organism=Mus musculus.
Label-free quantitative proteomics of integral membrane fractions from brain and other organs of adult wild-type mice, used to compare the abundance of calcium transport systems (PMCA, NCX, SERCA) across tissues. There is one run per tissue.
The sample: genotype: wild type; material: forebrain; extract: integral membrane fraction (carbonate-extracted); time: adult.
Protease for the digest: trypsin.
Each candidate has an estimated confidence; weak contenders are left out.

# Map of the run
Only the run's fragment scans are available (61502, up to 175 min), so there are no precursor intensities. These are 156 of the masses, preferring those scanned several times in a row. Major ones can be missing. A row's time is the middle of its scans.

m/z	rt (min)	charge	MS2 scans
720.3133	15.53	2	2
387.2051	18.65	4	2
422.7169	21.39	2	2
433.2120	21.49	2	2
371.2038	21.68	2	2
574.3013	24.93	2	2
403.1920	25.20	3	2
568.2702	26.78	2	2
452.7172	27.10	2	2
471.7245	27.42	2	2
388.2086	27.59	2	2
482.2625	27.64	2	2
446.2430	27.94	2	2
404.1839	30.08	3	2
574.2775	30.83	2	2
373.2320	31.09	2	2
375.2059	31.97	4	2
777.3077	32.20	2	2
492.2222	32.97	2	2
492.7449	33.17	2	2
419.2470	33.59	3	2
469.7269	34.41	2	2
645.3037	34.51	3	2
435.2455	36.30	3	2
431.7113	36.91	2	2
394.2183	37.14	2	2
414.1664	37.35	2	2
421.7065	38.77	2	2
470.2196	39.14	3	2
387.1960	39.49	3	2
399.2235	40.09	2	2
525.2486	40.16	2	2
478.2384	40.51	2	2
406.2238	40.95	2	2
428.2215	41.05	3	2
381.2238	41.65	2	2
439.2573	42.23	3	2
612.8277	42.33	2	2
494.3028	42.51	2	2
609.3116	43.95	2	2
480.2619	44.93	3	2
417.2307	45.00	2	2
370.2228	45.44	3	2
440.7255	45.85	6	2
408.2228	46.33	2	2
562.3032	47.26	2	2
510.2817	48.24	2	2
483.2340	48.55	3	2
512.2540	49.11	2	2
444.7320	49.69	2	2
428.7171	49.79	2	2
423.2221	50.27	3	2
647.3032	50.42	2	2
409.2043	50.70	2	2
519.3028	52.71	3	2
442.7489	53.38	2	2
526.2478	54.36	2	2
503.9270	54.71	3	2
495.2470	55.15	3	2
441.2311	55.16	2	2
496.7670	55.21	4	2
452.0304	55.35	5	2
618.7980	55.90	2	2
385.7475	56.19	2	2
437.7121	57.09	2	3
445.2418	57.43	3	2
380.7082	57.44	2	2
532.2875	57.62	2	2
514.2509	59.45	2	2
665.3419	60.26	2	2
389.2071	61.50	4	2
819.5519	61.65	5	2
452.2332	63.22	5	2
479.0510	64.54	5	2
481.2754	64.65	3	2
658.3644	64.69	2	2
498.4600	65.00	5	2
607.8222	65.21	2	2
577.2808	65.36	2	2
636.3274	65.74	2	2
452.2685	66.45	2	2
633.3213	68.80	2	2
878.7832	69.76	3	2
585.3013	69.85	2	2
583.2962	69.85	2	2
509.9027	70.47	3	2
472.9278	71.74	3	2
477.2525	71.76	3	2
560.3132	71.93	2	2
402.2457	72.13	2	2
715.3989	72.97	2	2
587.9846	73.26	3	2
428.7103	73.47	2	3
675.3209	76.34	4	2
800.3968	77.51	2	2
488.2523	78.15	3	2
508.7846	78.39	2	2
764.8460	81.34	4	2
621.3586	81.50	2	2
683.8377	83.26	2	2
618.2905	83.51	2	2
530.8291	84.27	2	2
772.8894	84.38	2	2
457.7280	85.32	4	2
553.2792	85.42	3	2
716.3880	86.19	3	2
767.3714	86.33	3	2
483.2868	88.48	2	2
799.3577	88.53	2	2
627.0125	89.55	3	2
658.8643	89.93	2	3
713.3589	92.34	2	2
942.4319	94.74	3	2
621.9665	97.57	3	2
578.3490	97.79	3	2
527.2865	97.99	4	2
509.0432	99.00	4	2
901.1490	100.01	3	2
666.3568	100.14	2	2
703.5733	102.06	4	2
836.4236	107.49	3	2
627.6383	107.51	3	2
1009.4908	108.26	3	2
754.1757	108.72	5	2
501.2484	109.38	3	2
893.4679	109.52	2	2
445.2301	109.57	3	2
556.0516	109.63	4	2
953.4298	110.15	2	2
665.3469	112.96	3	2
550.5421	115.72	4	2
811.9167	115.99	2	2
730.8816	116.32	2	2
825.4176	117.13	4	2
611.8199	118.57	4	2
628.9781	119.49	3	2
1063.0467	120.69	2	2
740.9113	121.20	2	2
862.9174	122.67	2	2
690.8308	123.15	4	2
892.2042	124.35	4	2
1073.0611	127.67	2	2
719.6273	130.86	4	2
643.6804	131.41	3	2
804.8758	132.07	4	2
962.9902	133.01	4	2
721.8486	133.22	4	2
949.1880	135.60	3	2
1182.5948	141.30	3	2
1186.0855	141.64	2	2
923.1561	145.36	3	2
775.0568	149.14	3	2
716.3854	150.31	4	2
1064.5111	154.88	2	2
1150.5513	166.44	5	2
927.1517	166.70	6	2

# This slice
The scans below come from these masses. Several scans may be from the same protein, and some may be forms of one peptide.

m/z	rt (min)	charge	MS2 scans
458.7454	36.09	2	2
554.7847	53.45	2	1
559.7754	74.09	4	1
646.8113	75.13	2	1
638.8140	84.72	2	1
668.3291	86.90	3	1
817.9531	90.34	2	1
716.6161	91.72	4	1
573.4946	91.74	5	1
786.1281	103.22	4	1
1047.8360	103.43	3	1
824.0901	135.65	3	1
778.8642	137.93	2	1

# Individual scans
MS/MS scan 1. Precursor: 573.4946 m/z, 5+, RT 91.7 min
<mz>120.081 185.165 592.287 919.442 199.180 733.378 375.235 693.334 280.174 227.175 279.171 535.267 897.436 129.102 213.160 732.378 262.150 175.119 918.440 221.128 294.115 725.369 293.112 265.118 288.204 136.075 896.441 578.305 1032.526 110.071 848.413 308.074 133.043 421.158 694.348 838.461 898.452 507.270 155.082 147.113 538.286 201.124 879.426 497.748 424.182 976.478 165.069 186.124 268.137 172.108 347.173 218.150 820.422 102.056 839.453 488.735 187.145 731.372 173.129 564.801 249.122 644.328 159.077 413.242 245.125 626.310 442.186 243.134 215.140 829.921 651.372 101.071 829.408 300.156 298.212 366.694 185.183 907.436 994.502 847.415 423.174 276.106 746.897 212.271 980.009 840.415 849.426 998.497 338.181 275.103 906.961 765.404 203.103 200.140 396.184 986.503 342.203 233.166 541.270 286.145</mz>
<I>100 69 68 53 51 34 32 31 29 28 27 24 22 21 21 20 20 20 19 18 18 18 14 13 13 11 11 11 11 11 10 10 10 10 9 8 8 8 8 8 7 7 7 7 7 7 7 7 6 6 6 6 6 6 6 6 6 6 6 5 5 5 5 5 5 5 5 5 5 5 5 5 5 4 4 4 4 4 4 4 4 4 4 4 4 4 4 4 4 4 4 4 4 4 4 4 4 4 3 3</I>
ID: VIETGKIDQEIHKYNTPGFTGC(+57.02)LSR, probability 0.90
From: Contactin-associated protein-like 2 (Cntnap2, Q9CPW0)
Assigned peaks: {"175.119": "y1", "262.150": "y2", "375.235": "y3", "535.267": "y4", "268.137": "y4++", "592.287": "y5", "693.334": "y6", "347.173": "y6++", "897.436": "y8", "497.748": "y9++", "213.160": "b2", "342.203": "b3", "245.125": "y2-NH3", "879.426": "y8-H2O", "976.478": "y9-H2O", "488.735": "y9-H2O++", "838.461": "b8-H2O", "839.453": "b8-NH3", "185.165": "a2", "155.082": "internal PG", "159.077": "internal TG", "173.129": "internal LS-CO", "186.124": "internal GK", "201.124": "internal LS", "215.140": "internal IE-CO", "221.128": "internal FT-CO", "243.134": "internal IE", "249.122": "internal FT", "101.071": "Q immonium", "102.056": "E immonium", "110.071": "H immonium", "120.081": "F immonium", "133.043": "C(cam) immonium", "136.075": "Y immonium"}

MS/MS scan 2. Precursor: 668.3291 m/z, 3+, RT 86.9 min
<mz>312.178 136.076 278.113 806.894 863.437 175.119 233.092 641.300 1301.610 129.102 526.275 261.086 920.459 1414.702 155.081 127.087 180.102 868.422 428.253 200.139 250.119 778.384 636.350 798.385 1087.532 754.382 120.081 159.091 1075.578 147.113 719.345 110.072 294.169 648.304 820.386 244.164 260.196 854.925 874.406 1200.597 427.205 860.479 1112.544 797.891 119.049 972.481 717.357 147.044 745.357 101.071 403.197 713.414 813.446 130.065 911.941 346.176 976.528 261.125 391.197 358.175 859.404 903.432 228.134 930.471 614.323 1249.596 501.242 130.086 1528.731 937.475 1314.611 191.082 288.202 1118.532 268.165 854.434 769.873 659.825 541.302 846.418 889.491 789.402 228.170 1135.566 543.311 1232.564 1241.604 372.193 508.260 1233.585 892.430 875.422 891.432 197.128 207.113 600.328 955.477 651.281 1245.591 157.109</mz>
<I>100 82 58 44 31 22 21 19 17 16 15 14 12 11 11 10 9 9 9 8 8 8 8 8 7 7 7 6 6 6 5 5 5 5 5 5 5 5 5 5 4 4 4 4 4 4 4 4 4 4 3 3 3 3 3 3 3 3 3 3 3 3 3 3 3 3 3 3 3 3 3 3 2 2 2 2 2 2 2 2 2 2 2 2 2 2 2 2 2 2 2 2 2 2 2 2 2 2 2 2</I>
ID: YNLGGTREPFNIDVDHR, probability 0.99
From: Contactin-associated protein-like 2 (Cntnap2, Q9CPW0)
Assigned peaks: {"175.119": "y1", "312.178": "y2", "427.205": "y3", "526.275": "y4", "641.300": "y5", "754.382": "y6", "868.422": "y7", "1112.544": "y9", "778.384": "y13++", "806.894": "y14++", "863.437": "y15++", "920.459": "y16++", "278.113": "b2", "391.197": "b3", "891.432": "b8", "1249.596": "b11", "157.109": "y1-H2O", "294.169": "y2-H2O", "508.260": "y4-H2O", "769.873": "y13-NH3++", "797.891": "y14-H2O++", "798.385": "y14-NH3++", "854.434": "y15-H2O++", "854.925": "y15-NH3++", "911.941": "y16-NH3++", "261.086": "b2-NH3", "745.357": "b7-NH3", "874.406": "b8-NH3", "1118.532": "b10-NH3", "1232.564": "b11-NH3", "250.119": "a2", "200.139": "internal NL-CO", "228.134": "internal NL", "110.072": "H immonium", "120.081": "F immonium", "136.076": "Y immonium", "892.430": "b8 M+1"}

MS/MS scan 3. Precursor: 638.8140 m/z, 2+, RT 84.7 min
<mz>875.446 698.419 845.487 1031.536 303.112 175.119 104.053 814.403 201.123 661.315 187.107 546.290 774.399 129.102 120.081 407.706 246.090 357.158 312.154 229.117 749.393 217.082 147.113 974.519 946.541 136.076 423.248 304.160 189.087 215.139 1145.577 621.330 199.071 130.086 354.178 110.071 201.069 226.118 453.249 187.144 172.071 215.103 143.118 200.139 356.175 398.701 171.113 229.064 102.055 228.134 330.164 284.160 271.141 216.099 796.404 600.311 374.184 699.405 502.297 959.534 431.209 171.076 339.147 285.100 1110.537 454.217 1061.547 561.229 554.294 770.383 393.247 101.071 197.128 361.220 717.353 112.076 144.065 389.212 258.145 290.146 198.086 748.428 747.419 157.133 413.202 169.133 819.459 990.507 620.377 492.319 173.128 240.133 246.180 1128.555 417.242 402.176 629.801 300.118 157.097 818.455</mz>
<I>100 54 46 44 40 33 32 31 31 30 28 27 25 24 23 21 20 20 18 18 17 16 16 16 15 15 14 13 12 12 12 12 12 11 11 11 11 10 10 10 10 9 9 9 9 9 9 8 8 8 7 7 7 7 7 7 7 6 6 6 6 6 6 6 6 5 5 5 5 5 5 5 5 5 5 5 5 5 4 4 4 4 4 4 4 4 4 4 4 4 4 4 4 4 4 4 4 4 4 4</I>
ID: MNGVTLDLEER, probability 0.99
From: Contactin-associated protein-like 2 (Cntnap2, Q9CPW0)
Assigned peaks: {"175.119": "y1", "304.160": "y2", "546.290": "y4", "661.315": "y5", "774.399": "y6", "875.446": "y7", "974.519": "y8", "1031.536": "y9", "1145.577": "y10", "246.090": "b2", "303.112": "b3", "1128.555": "y10-NH3", "229.064": "b2-NH3", "285.100": "b3-H2O", "240.133": "internal GVT-H2O", "258.145": "internal GVT", "271.141": "internal NGV", "312.154": "internal TLD-H2O", "330.164": "internal TLD", "102.055": "E immonium", "104.053": "M immonium"}

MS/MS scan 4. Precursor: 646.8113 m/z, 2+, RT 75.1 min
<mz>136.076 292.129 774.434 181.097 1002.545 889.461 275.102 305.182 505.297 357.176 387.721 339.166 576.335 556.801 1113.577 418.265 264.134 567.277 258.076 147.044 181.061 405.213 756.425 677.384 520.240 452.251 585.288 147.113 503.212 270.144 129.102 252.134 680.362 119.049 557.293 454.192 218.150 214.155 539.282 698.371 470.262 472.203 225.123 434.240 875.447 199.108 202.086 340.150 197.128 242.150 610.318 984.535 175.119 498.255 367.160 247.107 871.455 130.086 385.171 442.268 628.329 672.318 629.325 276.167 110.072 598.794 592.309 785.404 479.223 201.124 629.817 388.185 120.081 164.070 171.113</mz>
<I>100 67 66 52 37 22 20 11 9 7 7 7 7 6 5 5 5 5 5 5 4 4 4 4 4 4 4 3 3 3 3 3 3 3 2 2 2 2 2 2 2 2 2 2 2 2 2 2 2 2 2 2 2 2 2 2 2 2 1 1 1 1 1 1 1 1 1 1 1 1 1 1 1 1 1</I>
ID: M(+15.99)NGVTLDLEER, probability 0.45; alternatively QDLDDEEKTAK picked at isotope +1, probability 0.05; alternatively anything else, probability 0.50
More than one sequence is compatible with the scan.
From: Contactin-associated protein-like 2 (Cntnap2, Q9CPW0), if the peptide is right
Assigned peaks under the best match: {"175.119": "y1", "875.447": "y7"}
Looks chimeric with: YQLDPTASISAK [z=2] - y1 147.113, y2 218.150, b2 292.129, y3 305.182, b3 405.213, y4 418.265, y5 505.297, b4 520.240, y6 576.335, y7 677.384, y8 774.434, y9 889.461, y10 1002.545

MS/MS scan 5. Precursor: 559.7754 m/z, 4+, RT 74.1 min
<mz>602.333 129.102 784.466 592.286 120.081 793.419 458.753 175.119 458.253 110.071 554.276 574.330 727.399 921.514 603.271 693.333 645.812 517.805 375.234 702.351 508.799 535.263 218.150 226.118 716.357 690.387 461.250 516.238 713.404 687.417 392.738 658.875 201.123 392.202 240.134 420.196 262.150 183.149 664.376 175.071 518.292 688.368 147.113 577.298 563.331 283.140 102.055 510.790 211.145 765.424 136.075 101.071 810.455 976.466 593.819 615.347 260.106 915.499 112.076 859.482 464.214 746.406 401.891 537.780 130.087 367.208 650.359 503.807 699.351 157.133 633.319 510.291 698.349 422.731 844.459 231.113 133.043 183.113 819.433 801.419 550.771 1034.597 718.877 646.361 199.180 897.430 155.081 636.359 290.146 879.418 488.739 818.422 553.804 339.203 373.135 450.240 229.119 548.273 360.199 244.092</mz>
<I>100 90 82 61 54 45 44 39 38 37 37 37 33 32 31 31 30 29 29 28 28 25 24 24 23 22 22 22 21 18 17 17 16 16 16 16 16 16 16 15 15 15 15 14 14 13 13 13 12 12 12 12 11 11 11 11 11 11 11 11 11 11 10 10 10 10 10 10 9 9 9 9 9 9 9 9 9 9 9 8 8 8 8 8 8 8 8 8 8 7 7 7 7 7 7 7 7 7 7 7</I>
Against scan 1, this peptide measures about 627.36 Da lighter. Recurring here: that scan's y1, y2, y3, y4, y5, y6 and y8.
ID: IDQEIHKYNTPGFTGC(+57.02)LSR, probability 0.99
From: Contactin-associated protein-like 2 (Cntnap2, Q9CPW0)
Assigned peaks: {"175.119": "y1", "262.150": "y2", "375.234": "y3", "535.263": "y4", "592.286": "y5", "693.333": "y6", "897.430": "y8", "548.273": "y10++", "229.119": "b2", "879.418": "y8-H2O", "976.466": "y9-H2O", "488.739": "y9-H2O++", "201.123": "a2", "101.071": "Q immonium", "102.055": "E immonium", "110.071": "H immonium", "120.081": "F immonium", "133.043": "C(cam) immonium", "136.075": "Y immonium"}

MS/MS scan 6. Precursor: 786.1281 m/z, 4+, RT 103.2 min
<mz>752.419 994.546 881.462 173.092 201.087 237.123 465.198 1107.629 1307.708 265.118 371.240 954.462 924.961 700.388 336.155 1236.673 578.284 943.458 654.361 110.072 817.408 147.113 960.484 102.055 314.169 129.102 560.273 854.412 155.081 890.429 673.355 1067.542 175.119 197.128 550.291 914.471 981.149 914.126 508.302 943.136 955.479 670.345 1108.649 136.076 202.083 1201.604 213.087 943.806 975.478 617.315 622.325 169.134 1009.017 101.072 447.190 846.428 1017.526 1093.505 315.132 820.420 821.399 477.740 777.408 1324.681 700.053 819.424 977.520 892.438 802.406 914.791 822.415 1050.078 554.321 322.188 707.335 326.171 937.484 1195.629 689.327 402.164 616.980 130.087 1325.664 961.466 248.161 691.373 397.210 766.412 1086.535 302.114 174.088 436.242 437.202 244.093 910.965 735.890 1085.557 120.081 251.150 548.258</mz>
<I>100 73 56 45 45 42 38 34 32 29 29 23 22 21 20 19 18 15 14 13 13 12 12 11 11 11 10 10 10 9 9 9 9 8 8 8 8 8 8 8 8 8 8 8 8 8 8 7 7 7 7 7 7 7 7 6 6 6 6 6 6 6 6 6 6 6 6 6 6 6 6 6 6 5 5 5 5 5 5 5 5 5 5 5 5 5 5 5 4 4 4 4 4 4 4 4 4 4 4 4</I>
ID: AENSADQQQHLAPDLAQEQIHFSFSTTK, probability 0.99
From: Contactin-associated protein-like 2 (Cntnap2, Q9CPW0)
Assigned peaks: {"147.113": "y1", "248.161": "y2", "436.242": "y4", "670.345": "y6", "817.408": "y7", "954.462": "y8", "477.740": "y8++", "1067.542": "y9", "1195.629": "y10", "1324.681": "y11", "924.961": "y16++", "616.980": "y16+++", "960.484": "y17++", "1085.557": "y19++", "890.429": "y23+++", "914.126": "y24+++", "943.136": "y25+++", "981.149": "y26+++", "201.087": "b2", "315.132": "b3", "402.164": "b4", "129.102": "y1-H2O", "130.087": "y1-NH3", "173.092": "a2", "322.188": "internal HLA", "326.171": "internal PDL", "397.210": "internal LAPD", "101.072": "Q immonium", "102.055": "E immonium", "110.072": "H immonium", "120.081": "F immonium", "617.315": "y16+++ M+1"}
Looks chimeric with: TYAEILEPFHPVR [z=2] - y1 175.119, b2 265.118, b3 336.155, y3 371.240, b4 465.198, y4 508.302, b5 578.284, b6 691.373, y6 752.419, y7 881.462, y8 994.546, y10 1236.673

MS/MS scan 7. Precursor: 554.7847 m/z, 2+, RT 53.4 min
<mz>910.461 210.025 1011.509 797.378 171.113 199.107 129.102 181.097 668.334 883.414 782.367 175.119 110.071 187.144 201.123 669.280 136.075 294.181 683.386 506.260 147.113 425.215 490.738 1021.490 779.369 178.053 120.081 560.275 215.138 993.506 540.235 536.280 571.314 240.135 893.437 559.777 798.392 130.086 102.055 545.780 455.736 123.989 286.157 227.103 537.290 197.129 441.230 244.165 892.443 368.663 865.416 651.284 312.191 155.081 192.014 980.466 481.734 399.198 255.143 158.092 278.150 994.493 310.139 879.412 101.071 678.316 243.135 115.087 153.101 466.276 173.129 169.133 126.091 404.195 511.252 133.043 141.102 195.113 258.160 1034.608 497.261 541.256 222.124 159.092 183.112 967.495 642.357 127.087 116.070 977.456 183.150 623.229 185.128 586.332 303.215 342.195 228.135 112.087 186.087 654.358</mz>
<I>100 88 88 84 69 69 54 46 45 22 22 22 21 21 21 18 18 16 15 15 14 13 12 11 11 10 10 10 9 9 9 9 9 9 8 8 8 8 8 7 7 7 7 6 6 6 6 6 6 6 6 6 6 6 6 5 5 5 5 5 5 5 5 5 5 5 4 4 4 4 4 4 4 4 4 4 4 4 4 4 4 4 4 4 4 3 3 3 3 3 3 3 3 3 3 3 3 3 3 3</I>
ID: none found

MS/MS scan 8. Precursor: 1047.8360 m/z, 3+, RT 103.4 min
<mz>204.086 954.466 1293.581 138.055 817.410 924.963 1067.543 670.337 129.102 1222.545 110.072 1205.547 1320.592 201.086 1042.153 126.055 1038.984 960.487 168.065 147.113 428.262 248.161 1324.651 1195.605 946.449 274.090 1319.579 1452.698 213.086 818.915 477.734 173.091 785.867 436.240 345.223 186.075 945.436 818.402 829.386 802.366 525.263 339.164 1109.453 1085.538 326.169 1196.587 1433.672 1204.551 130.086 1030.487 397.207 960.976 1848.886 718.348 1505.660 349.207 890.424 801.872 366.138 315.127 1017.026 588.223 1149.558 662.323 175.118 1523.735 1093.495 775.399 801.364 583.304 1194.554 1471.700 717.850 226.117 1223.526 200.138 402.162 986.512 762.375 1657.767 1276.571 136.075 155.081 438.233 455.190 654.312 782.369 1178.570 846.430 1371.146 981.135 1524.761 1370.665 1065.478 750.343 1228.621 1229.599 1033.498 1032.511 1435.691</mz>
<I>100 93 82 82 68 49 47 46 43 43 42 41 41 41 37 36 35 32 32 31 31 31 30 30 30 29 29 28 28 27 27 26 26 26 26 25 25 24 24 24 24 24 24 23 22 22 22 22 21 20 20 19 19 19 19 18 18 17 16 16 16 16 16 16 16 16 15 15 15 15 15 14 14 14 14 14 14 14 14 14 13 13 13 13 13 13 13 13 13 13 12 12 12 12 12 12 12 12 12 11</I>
Same neutral mass as scan 6, at another charge and at about the same time. Shared peaks include that scan's y8++, y9, y10, y11, y16++, y17++, y19++ and y26+++.
ID: AENSADQQQHLAPDLAQEQIHFSFSTTK, probability 0.99
From: Contactin-associated protein-like 2 (Cntnap2, Q9CPW0)
Assigned peaks: {"147.113": "y1", "248.161": "y2", "349.207": "y3", "436.240": "y4", "583.304": "y5", "670.337": "y6", "817.410": "y7", "954.466": "y8", "477.734": "y8++", "1067.543": "y9", "1195.605": "y10", "1324.651": "y11", "1452.698": "y12", "1523.735": "y13", "762.375": "y13++", "818.915": "y14++", "1848.886": "y16", "924.963": "y16++", "960.487": "y17++", "1017.026": "y18++", "1085.538": "y19++", "1149.558": "y20++", "1370.665": "y24++", "981.135": "y26+++", "201.086": "b2", "315.127": "b3", "402.162": "b4", "588.223": "b6", "1109.453": "b10", "1222.545": "b11", "1293.581": "b12", "1505.660": "b14", "129.102": "y1-H2O", "130.086": "y1-NH3", "1178.570": "y10-NH3", "654.312": "y11-NH3++", "1435.691": "y12-NH3", "717.850": "y12-H2O++", "718.348": "y12-NH3++", "455.190": "b5-H2O", "1204.551": "b11-H2O", "1276.571": "b12-NH3", "801.364": "b15-NH3++", "173.091": "a2", "1042.153": "precursor-NH3+++", "213.086": "internal PD", "326.169": "internal PDL", "397.207": "internal LAPD", "525.263": "internal PDLAQ", "110.072": "H immonium", "801.872": "b15-NH3++ M+1"}

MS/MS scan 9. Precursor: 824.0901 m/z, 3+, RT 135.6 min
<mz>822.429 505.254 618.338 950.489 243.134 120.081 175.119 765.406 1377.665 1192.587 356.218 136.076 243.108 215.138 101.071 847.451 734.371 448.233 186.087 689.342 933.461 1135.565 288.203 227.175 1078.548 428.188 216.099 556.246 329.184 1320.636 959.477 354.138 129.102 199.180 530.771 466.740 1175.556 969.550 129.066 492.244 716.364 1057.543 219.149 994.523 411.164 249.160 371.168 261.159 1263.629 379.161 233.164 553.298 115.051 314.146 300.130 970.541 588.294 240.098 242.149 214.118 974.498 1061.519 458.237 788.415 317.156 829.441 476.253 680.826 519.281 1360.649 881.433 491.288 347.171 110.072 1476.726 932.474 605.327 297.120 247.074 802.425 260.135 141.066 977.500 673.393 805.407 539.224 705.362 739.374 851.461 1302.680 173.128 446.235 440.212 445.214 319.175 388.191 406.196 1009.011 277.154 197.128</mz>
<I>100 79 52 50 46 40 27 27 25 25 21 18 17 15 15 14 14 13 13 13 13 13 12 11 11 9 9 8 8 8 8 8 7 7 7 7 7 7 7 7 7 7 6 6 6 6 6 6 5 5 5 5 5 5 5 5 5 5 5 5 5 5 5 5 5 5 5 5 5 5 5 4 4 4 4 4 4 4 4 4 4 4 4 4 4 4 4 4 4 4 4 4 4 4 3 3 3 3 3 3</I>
ID: LELYSQLFVGGAGGQQGFLGC(+57.02)IR, probability 0.99
From: Contactin-associated protein-like 2 (Cntnap2, Q9CPW0)
Assigned peaks: {"175.119": "y1", "288.203": "y2", "448.233": "y3", "505.254": "y4", "618.338": "y5", "765.406": "y6", "822.429": "y7", "950.489": "y8", "1078.548": "y9", "1135.565": "y10", "1192.587": "y11", "1263.629": "y12", "1320.636": "y13", "1377.665": "y14", "689.342": "y14++", "1476.726": "y15", "243.134": "b2", "356.218": "b3", "519.281": "b4", "734.371": "b6", "847.451": "b7", "994.523": "b8", "805.407": "y7-NH3", "933.461": "y8-NH3", "1061.519": "y9-NH3", "1175.556": "y11-NH3", "1360.649": "y14-NH3", "680.826": "y14-NH3++", "716.364": "b6-H2O", "829.441": "b7-H2O", "977.500": "b8-NH3", "215.138": "a2", "491.288": "a4", "115.051": "internal GG", "129.066": "internal GA", "186.087": "internal GQ", "214.118": "internal VGG", "216.099": "internal SQ", "233.164": "internal LF-CO", "242.149": "internal QL", "243.108": "internal GGQ", "249.160": "internal LY-CO", "261.159": "internal LF", "277.154": "internal LY", "314.146": "internal GQQ", "329.184": "internal SQL", "371.168": "internal GGQQ", "379.161": "internal YSQ", "406.196": "internal ELY", "476.253": "internal SQLF", "492.244": "internal LYSQ", "101.071": "Q immonium", "120.081": "F immonium", "136.076": "Y immonium"}

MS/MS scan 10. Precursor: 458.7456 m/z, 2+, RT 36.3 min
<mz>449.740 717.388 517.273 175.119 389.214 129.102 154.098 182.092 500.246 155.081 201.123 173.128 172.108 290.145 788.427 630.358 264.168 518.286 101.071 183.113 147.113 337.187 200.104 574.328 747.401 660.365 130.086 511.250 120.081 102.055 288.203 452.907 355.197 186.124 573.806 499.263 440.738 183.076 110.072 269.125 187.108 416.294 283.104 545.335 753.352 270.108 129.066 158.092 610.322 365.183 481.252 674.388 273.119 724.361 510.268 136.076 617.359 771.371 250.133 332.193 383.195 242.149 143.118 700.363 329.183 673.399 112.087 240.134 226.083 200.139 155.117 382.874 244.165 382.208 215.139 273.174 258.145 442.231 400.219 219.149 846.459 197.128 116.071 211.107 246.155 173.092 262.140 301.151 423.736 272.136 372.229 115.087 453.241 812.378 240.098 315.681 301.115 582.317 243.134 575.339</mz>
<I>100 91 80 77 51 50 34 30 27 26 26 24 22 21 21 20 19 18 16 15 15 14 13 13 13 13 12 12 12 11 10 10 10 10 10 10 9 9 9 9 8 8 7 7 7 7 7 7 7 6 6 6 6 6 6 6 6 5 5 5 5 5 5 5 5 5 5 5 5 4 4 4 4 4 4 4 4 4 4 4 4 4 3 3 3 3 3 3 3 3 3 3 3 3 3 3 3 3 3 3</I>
ID: QASLQVDR, probability 0.99
From: Contactin-associated protein-like 2 (Cntnap2, Q9CPW0)
Assigned peaks: {"175.119": "y1", "290.145": "y2", "389.214": "y3", "517.273": "y4", "630.358": "y5", "315.681": "y5++", "717.388": "y6", "788.427": "y7", "200.104": "b2", "400.219": "b4", "158.092": "y1-NH3", "272.136": "y2-H2O", "273.119": "y2-NH3", "499.263": "y4-H2O", "500.246": "y4-NH3", "250.133": "y4-H2O++", "700.363": "y6-NH3", "182.092": "b2-H2O", "183.076": "b2-NH3", "269.125": "b3-H2O", "270.108": "b3-NH3", "382.208": "b4-H2O", "383.195": "b4-NH3", "510.268": "b5-H2O", "511.250": "b5-NH3", "610.322": "b6-NH3", "724.361": "b7-H2O", "101.071": "a1", "172.108": "a2", "449.740": "precursor-H2O++", "173.128": "internal SL-CO", "183.113": "internal SL-H2O", "201.123": "internal SL", "242.149": "internal LQ", "329.183": "internal SLQ", "112.087": "R-NH3 immonium"}

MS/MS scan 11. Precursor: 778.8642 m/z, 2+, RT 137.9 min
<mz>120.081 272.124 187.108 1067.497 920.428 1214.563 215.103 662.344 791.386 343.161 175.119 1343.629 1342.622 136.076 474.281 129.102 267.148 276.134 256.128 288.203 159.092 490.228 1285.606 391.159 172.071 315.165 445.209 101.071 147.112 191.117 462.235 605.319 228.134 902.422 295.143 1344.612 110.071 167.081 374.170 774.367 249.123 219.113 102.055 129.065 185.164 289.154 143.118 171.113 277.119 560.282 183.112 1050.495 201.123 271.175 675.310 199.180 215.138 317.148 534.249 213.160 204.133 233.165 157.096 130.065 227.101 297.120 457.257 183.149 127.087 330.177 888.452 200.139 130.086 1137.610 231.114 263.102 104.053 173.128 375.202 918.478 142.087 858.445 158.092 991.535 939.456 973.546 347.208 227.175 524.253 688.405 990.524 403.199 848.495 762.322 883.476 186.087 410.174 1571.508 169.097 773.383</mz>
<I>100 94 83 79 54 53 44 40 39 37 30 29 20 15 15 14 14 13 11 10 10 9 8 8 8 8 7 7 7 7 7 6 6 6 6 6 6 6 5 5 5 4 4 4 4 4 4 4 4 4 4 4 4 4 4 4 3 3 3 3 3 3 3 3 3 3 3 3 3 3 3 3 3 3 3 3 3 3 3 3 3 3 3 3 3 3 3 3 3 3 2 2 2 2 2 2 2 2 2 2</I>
ID: DVGAFFEEGMWLR, probability 0.99
From: Contactin-associated protein-like 2 (Cntnap2, Q9CPW0)
Assigned peaks: {"175.119": "y1", "288.203": "y2", "474.281": "y3", "605.319": "y4", "662.344": "y5", "791.386": "y6", "920.428": "y7", "1067.497": "y8", "534.249": "y8++", "1214.563": "y9", "1285.606": "y10", "1342.622": "y11", "215.103": "b2", "272.124": "b3", "343.161": "b4", "490.228": "b5", "158.092": "y1-NH3", "271.175": "y2-NH3", "457.257": "y3-NH3", "902.422": "y7-H2O", "187.108": "a2", "315.165": "a4", "462.235": "a5", "101.071": "internal GA-CO", "129.065": "internal GA", "129.102": "internal VG-CO", "157.096": "internal VG", "191.117": "internal AF-CO", "219.113": "internal AF", "228.134": "internal VGA", "249.123": "internal FE-CO", "267.148": "internal FF-CO", "276.134": "internal GAF", "277.119": "internal FE", "295.143": "internal FF", "375.202": "internal VGAF", "102.055": "E immonium", "104.053": "M immonium", "120.081": "F immonium", "159.092": "W immonium", "1343.629": "y11 M+1"}

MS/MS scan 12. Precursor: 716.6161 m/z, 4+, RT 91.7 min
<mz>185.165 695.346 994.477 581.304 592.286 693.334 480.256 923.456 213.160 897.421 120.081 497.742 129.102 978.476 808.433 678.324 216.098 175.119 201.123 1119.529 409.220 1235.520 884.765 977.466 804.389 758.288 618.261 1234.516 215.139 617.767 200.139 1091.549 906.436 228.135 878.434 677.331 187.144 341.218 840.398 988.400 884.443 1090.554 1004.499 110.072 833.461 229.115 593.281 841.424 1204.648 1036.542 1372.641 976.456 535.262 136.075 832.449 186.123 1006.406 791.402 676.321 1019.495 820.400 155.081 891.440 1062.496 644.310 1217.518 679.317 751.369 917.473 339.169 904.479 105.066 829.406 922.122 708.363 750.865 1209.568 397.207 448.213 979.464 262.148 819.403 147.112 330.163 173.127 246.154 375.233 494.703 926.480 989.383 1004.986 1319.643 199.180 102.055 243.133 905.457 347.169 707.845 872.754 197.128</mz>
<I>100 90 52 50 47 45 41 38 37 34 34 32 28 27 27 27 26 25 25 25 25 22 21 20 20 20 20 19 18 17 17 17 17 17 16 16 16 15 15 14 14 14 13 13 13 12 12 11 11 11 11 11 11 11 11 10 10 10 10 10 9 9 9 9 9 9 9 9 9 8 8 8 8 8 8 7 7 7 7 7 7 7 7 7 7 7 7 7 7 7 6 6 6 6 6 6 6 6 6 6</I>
Same neutral mass as scan 1, at another charge and at about the same time. Recurring here: scan 1's y2, y3, y4, y5, y6, y6++, y8 and y9++.
ID: VIETGKIDQEIHKYNTPGFTGC(+57.02)LSR, probability 0.99
From: Contactin-associated protein-like 2 (Cntnap2, Q9CPW0)
Assigned peaks: {"175.119": "y1", "262.148": "y2", "375.233": "y3", "535.262": "y4", "592.286": "y5", "693.334": "y6", "347.169": "y6++", "840.398": "y7", "897.421": "y8", "994.477": "y9", "497.742": "y9++", "1209.568": "y11", "1372.641": "y12", "750.865": "y13++", "819.403": "y14++", "1004.499": "y17++", "841.424": "y22+++", "884.443": "y23+++", "922.122": "y24+++", "213.160": "b2", "676.321": "y6-NH3", "976.456": "y9-H2O", "977.466": "y9-NH3", "926.480": "b16-H2O++", "185.165": "a2", "102.055": "E immonium", "110.072": "H immonium", "120.081": "F immonium", "136.075": "Y immonium", "751.369": "y13++ M+1"}

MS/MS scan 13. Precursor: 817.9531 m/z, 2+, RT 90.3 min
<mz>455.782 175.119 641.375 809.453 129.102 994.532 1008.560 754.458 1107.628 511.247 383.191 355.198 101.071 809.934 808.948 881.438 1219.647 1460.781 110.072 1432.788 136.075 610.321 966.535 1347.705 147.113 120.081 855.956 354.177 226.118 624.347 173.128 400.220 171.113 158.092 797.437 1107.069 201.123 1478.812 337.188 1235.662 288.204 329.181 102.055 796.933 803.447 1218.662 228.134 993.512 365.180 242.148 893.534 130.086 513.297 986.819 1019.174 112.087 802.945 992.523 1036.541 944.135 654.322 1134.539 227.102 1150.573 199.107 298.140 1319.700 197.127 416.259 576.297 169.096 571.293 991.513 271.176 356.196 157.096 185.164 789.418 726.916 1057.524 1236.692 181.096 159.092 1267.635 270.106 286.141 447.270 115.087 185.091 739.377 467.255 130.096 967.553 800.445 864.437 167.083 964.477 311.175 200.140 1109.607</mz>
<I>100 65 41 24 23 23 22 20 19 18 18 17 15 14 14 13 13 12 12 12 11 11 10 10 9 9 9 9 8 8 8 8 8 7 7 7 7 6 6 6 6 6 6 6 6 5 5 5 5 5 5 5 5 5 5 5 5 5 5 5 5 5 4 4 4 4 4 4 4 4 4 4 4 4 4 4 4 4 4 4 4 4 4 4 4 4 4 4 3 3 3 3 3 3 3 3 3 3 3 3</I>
ID: (-17.03)-QASLQVDRLPQQIR, probability 0.99
From: Contactin-associated protein-like 2 (Cntnap2, Q9CPW0)
Assigned peaks: {"175.119": "y1", "288.204": "y2", "416.259": "y3", "641.375": "y5", "754.458": "y6", "455.782": "y7++", "513.297": "y8++", "726.916": "y12++", "270.106": "b3", "383.191": "b4", "511.247": "b5", "610.321": "b6", "881.438": "b8", "994.532": "b9", "1219.647": "b11", "1347.705": "b12", "1460.781": "b13", "158.092": "y1-NH3", "271.176": "y2-NH3", "624.347": "y5-NH3", "893.534": "y7-NH3", "447.270": "y7-NH3++", "1008.560": "y8-NH3", "1107.628": "y9-NH3", "365.180": "b4-H2O", "355.198": "a4", "966.535": "a9", "1319.700": "a12", "1432.788": "a13", "808.948": "precursor-H2O++", "809.453": "precursor-NH3++", "173.128": "internal SL-CO", "200.140": "internal QV-CO", "201.123": "internal SL", "226.118": "internal PQ", "228.134": "internal QV", "242.148": "internal LQ", "329.181": "internal SLQ", "354.177": "internal PQQ", "400.220": "internal ASLQ", "101.071": "Q immonium", "112.087": "R-NH3 immonium"}

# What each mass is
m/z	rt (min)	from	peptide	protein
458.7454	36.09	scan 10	QASLQVDR	Cntnap2
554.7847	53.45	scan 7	unlabelled	-
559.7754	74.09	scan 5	IDQEIHKYNTPGFTGC(+57.02)LSR	Cntnap2
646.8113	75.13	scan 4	M(+15.99)NGVTLDLEER (only a guess)	Cntnap2, if the peptide is right
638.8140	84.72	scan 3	MNGVTLDLEER	Cntnap2
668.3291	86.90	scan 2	YNLGGTREPFNIDVDHR	Cntnap2
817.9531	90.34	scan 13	(-17.03)-QASLQVDRLPQQIR	Cntnap2
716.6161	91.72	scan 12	VIETGKIDQEIHKYNTPGFTGC(+57.02)LSR	Cntnap2
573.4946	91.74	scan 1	VIETGKIDQEIHKYNTPGFTGC(+57.02)LSR	Cntnap2
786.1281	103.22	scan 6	AENSADQQQHLAPDLAQEQIHFSFSTTK	Cntnap2
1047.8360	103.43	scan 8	AENSADQQQHLAPDLAQEQIHFSFSTTK	Cntnap2
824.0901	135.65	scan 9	LELYSQLFVGGAGGQQGFLGC(+57.02)IR	Cntnap2
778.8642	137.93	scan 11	DVGAFFEEGMWLR	Cntnap2

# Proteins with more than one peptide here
- Scans 1, 2, 3, 5, 6, 8, 9, 10, 11, 12 and 13: 9 peptides of Contactin-associated protein-like 2 (Cntnap2, Q9CPW0). These scans cover residues 893-906, 916-938, 942-952, 1004-1016, 1033-1060, 1090-1106 and 1158-1182 of its 1332 residues. Scan 4 may belong here too.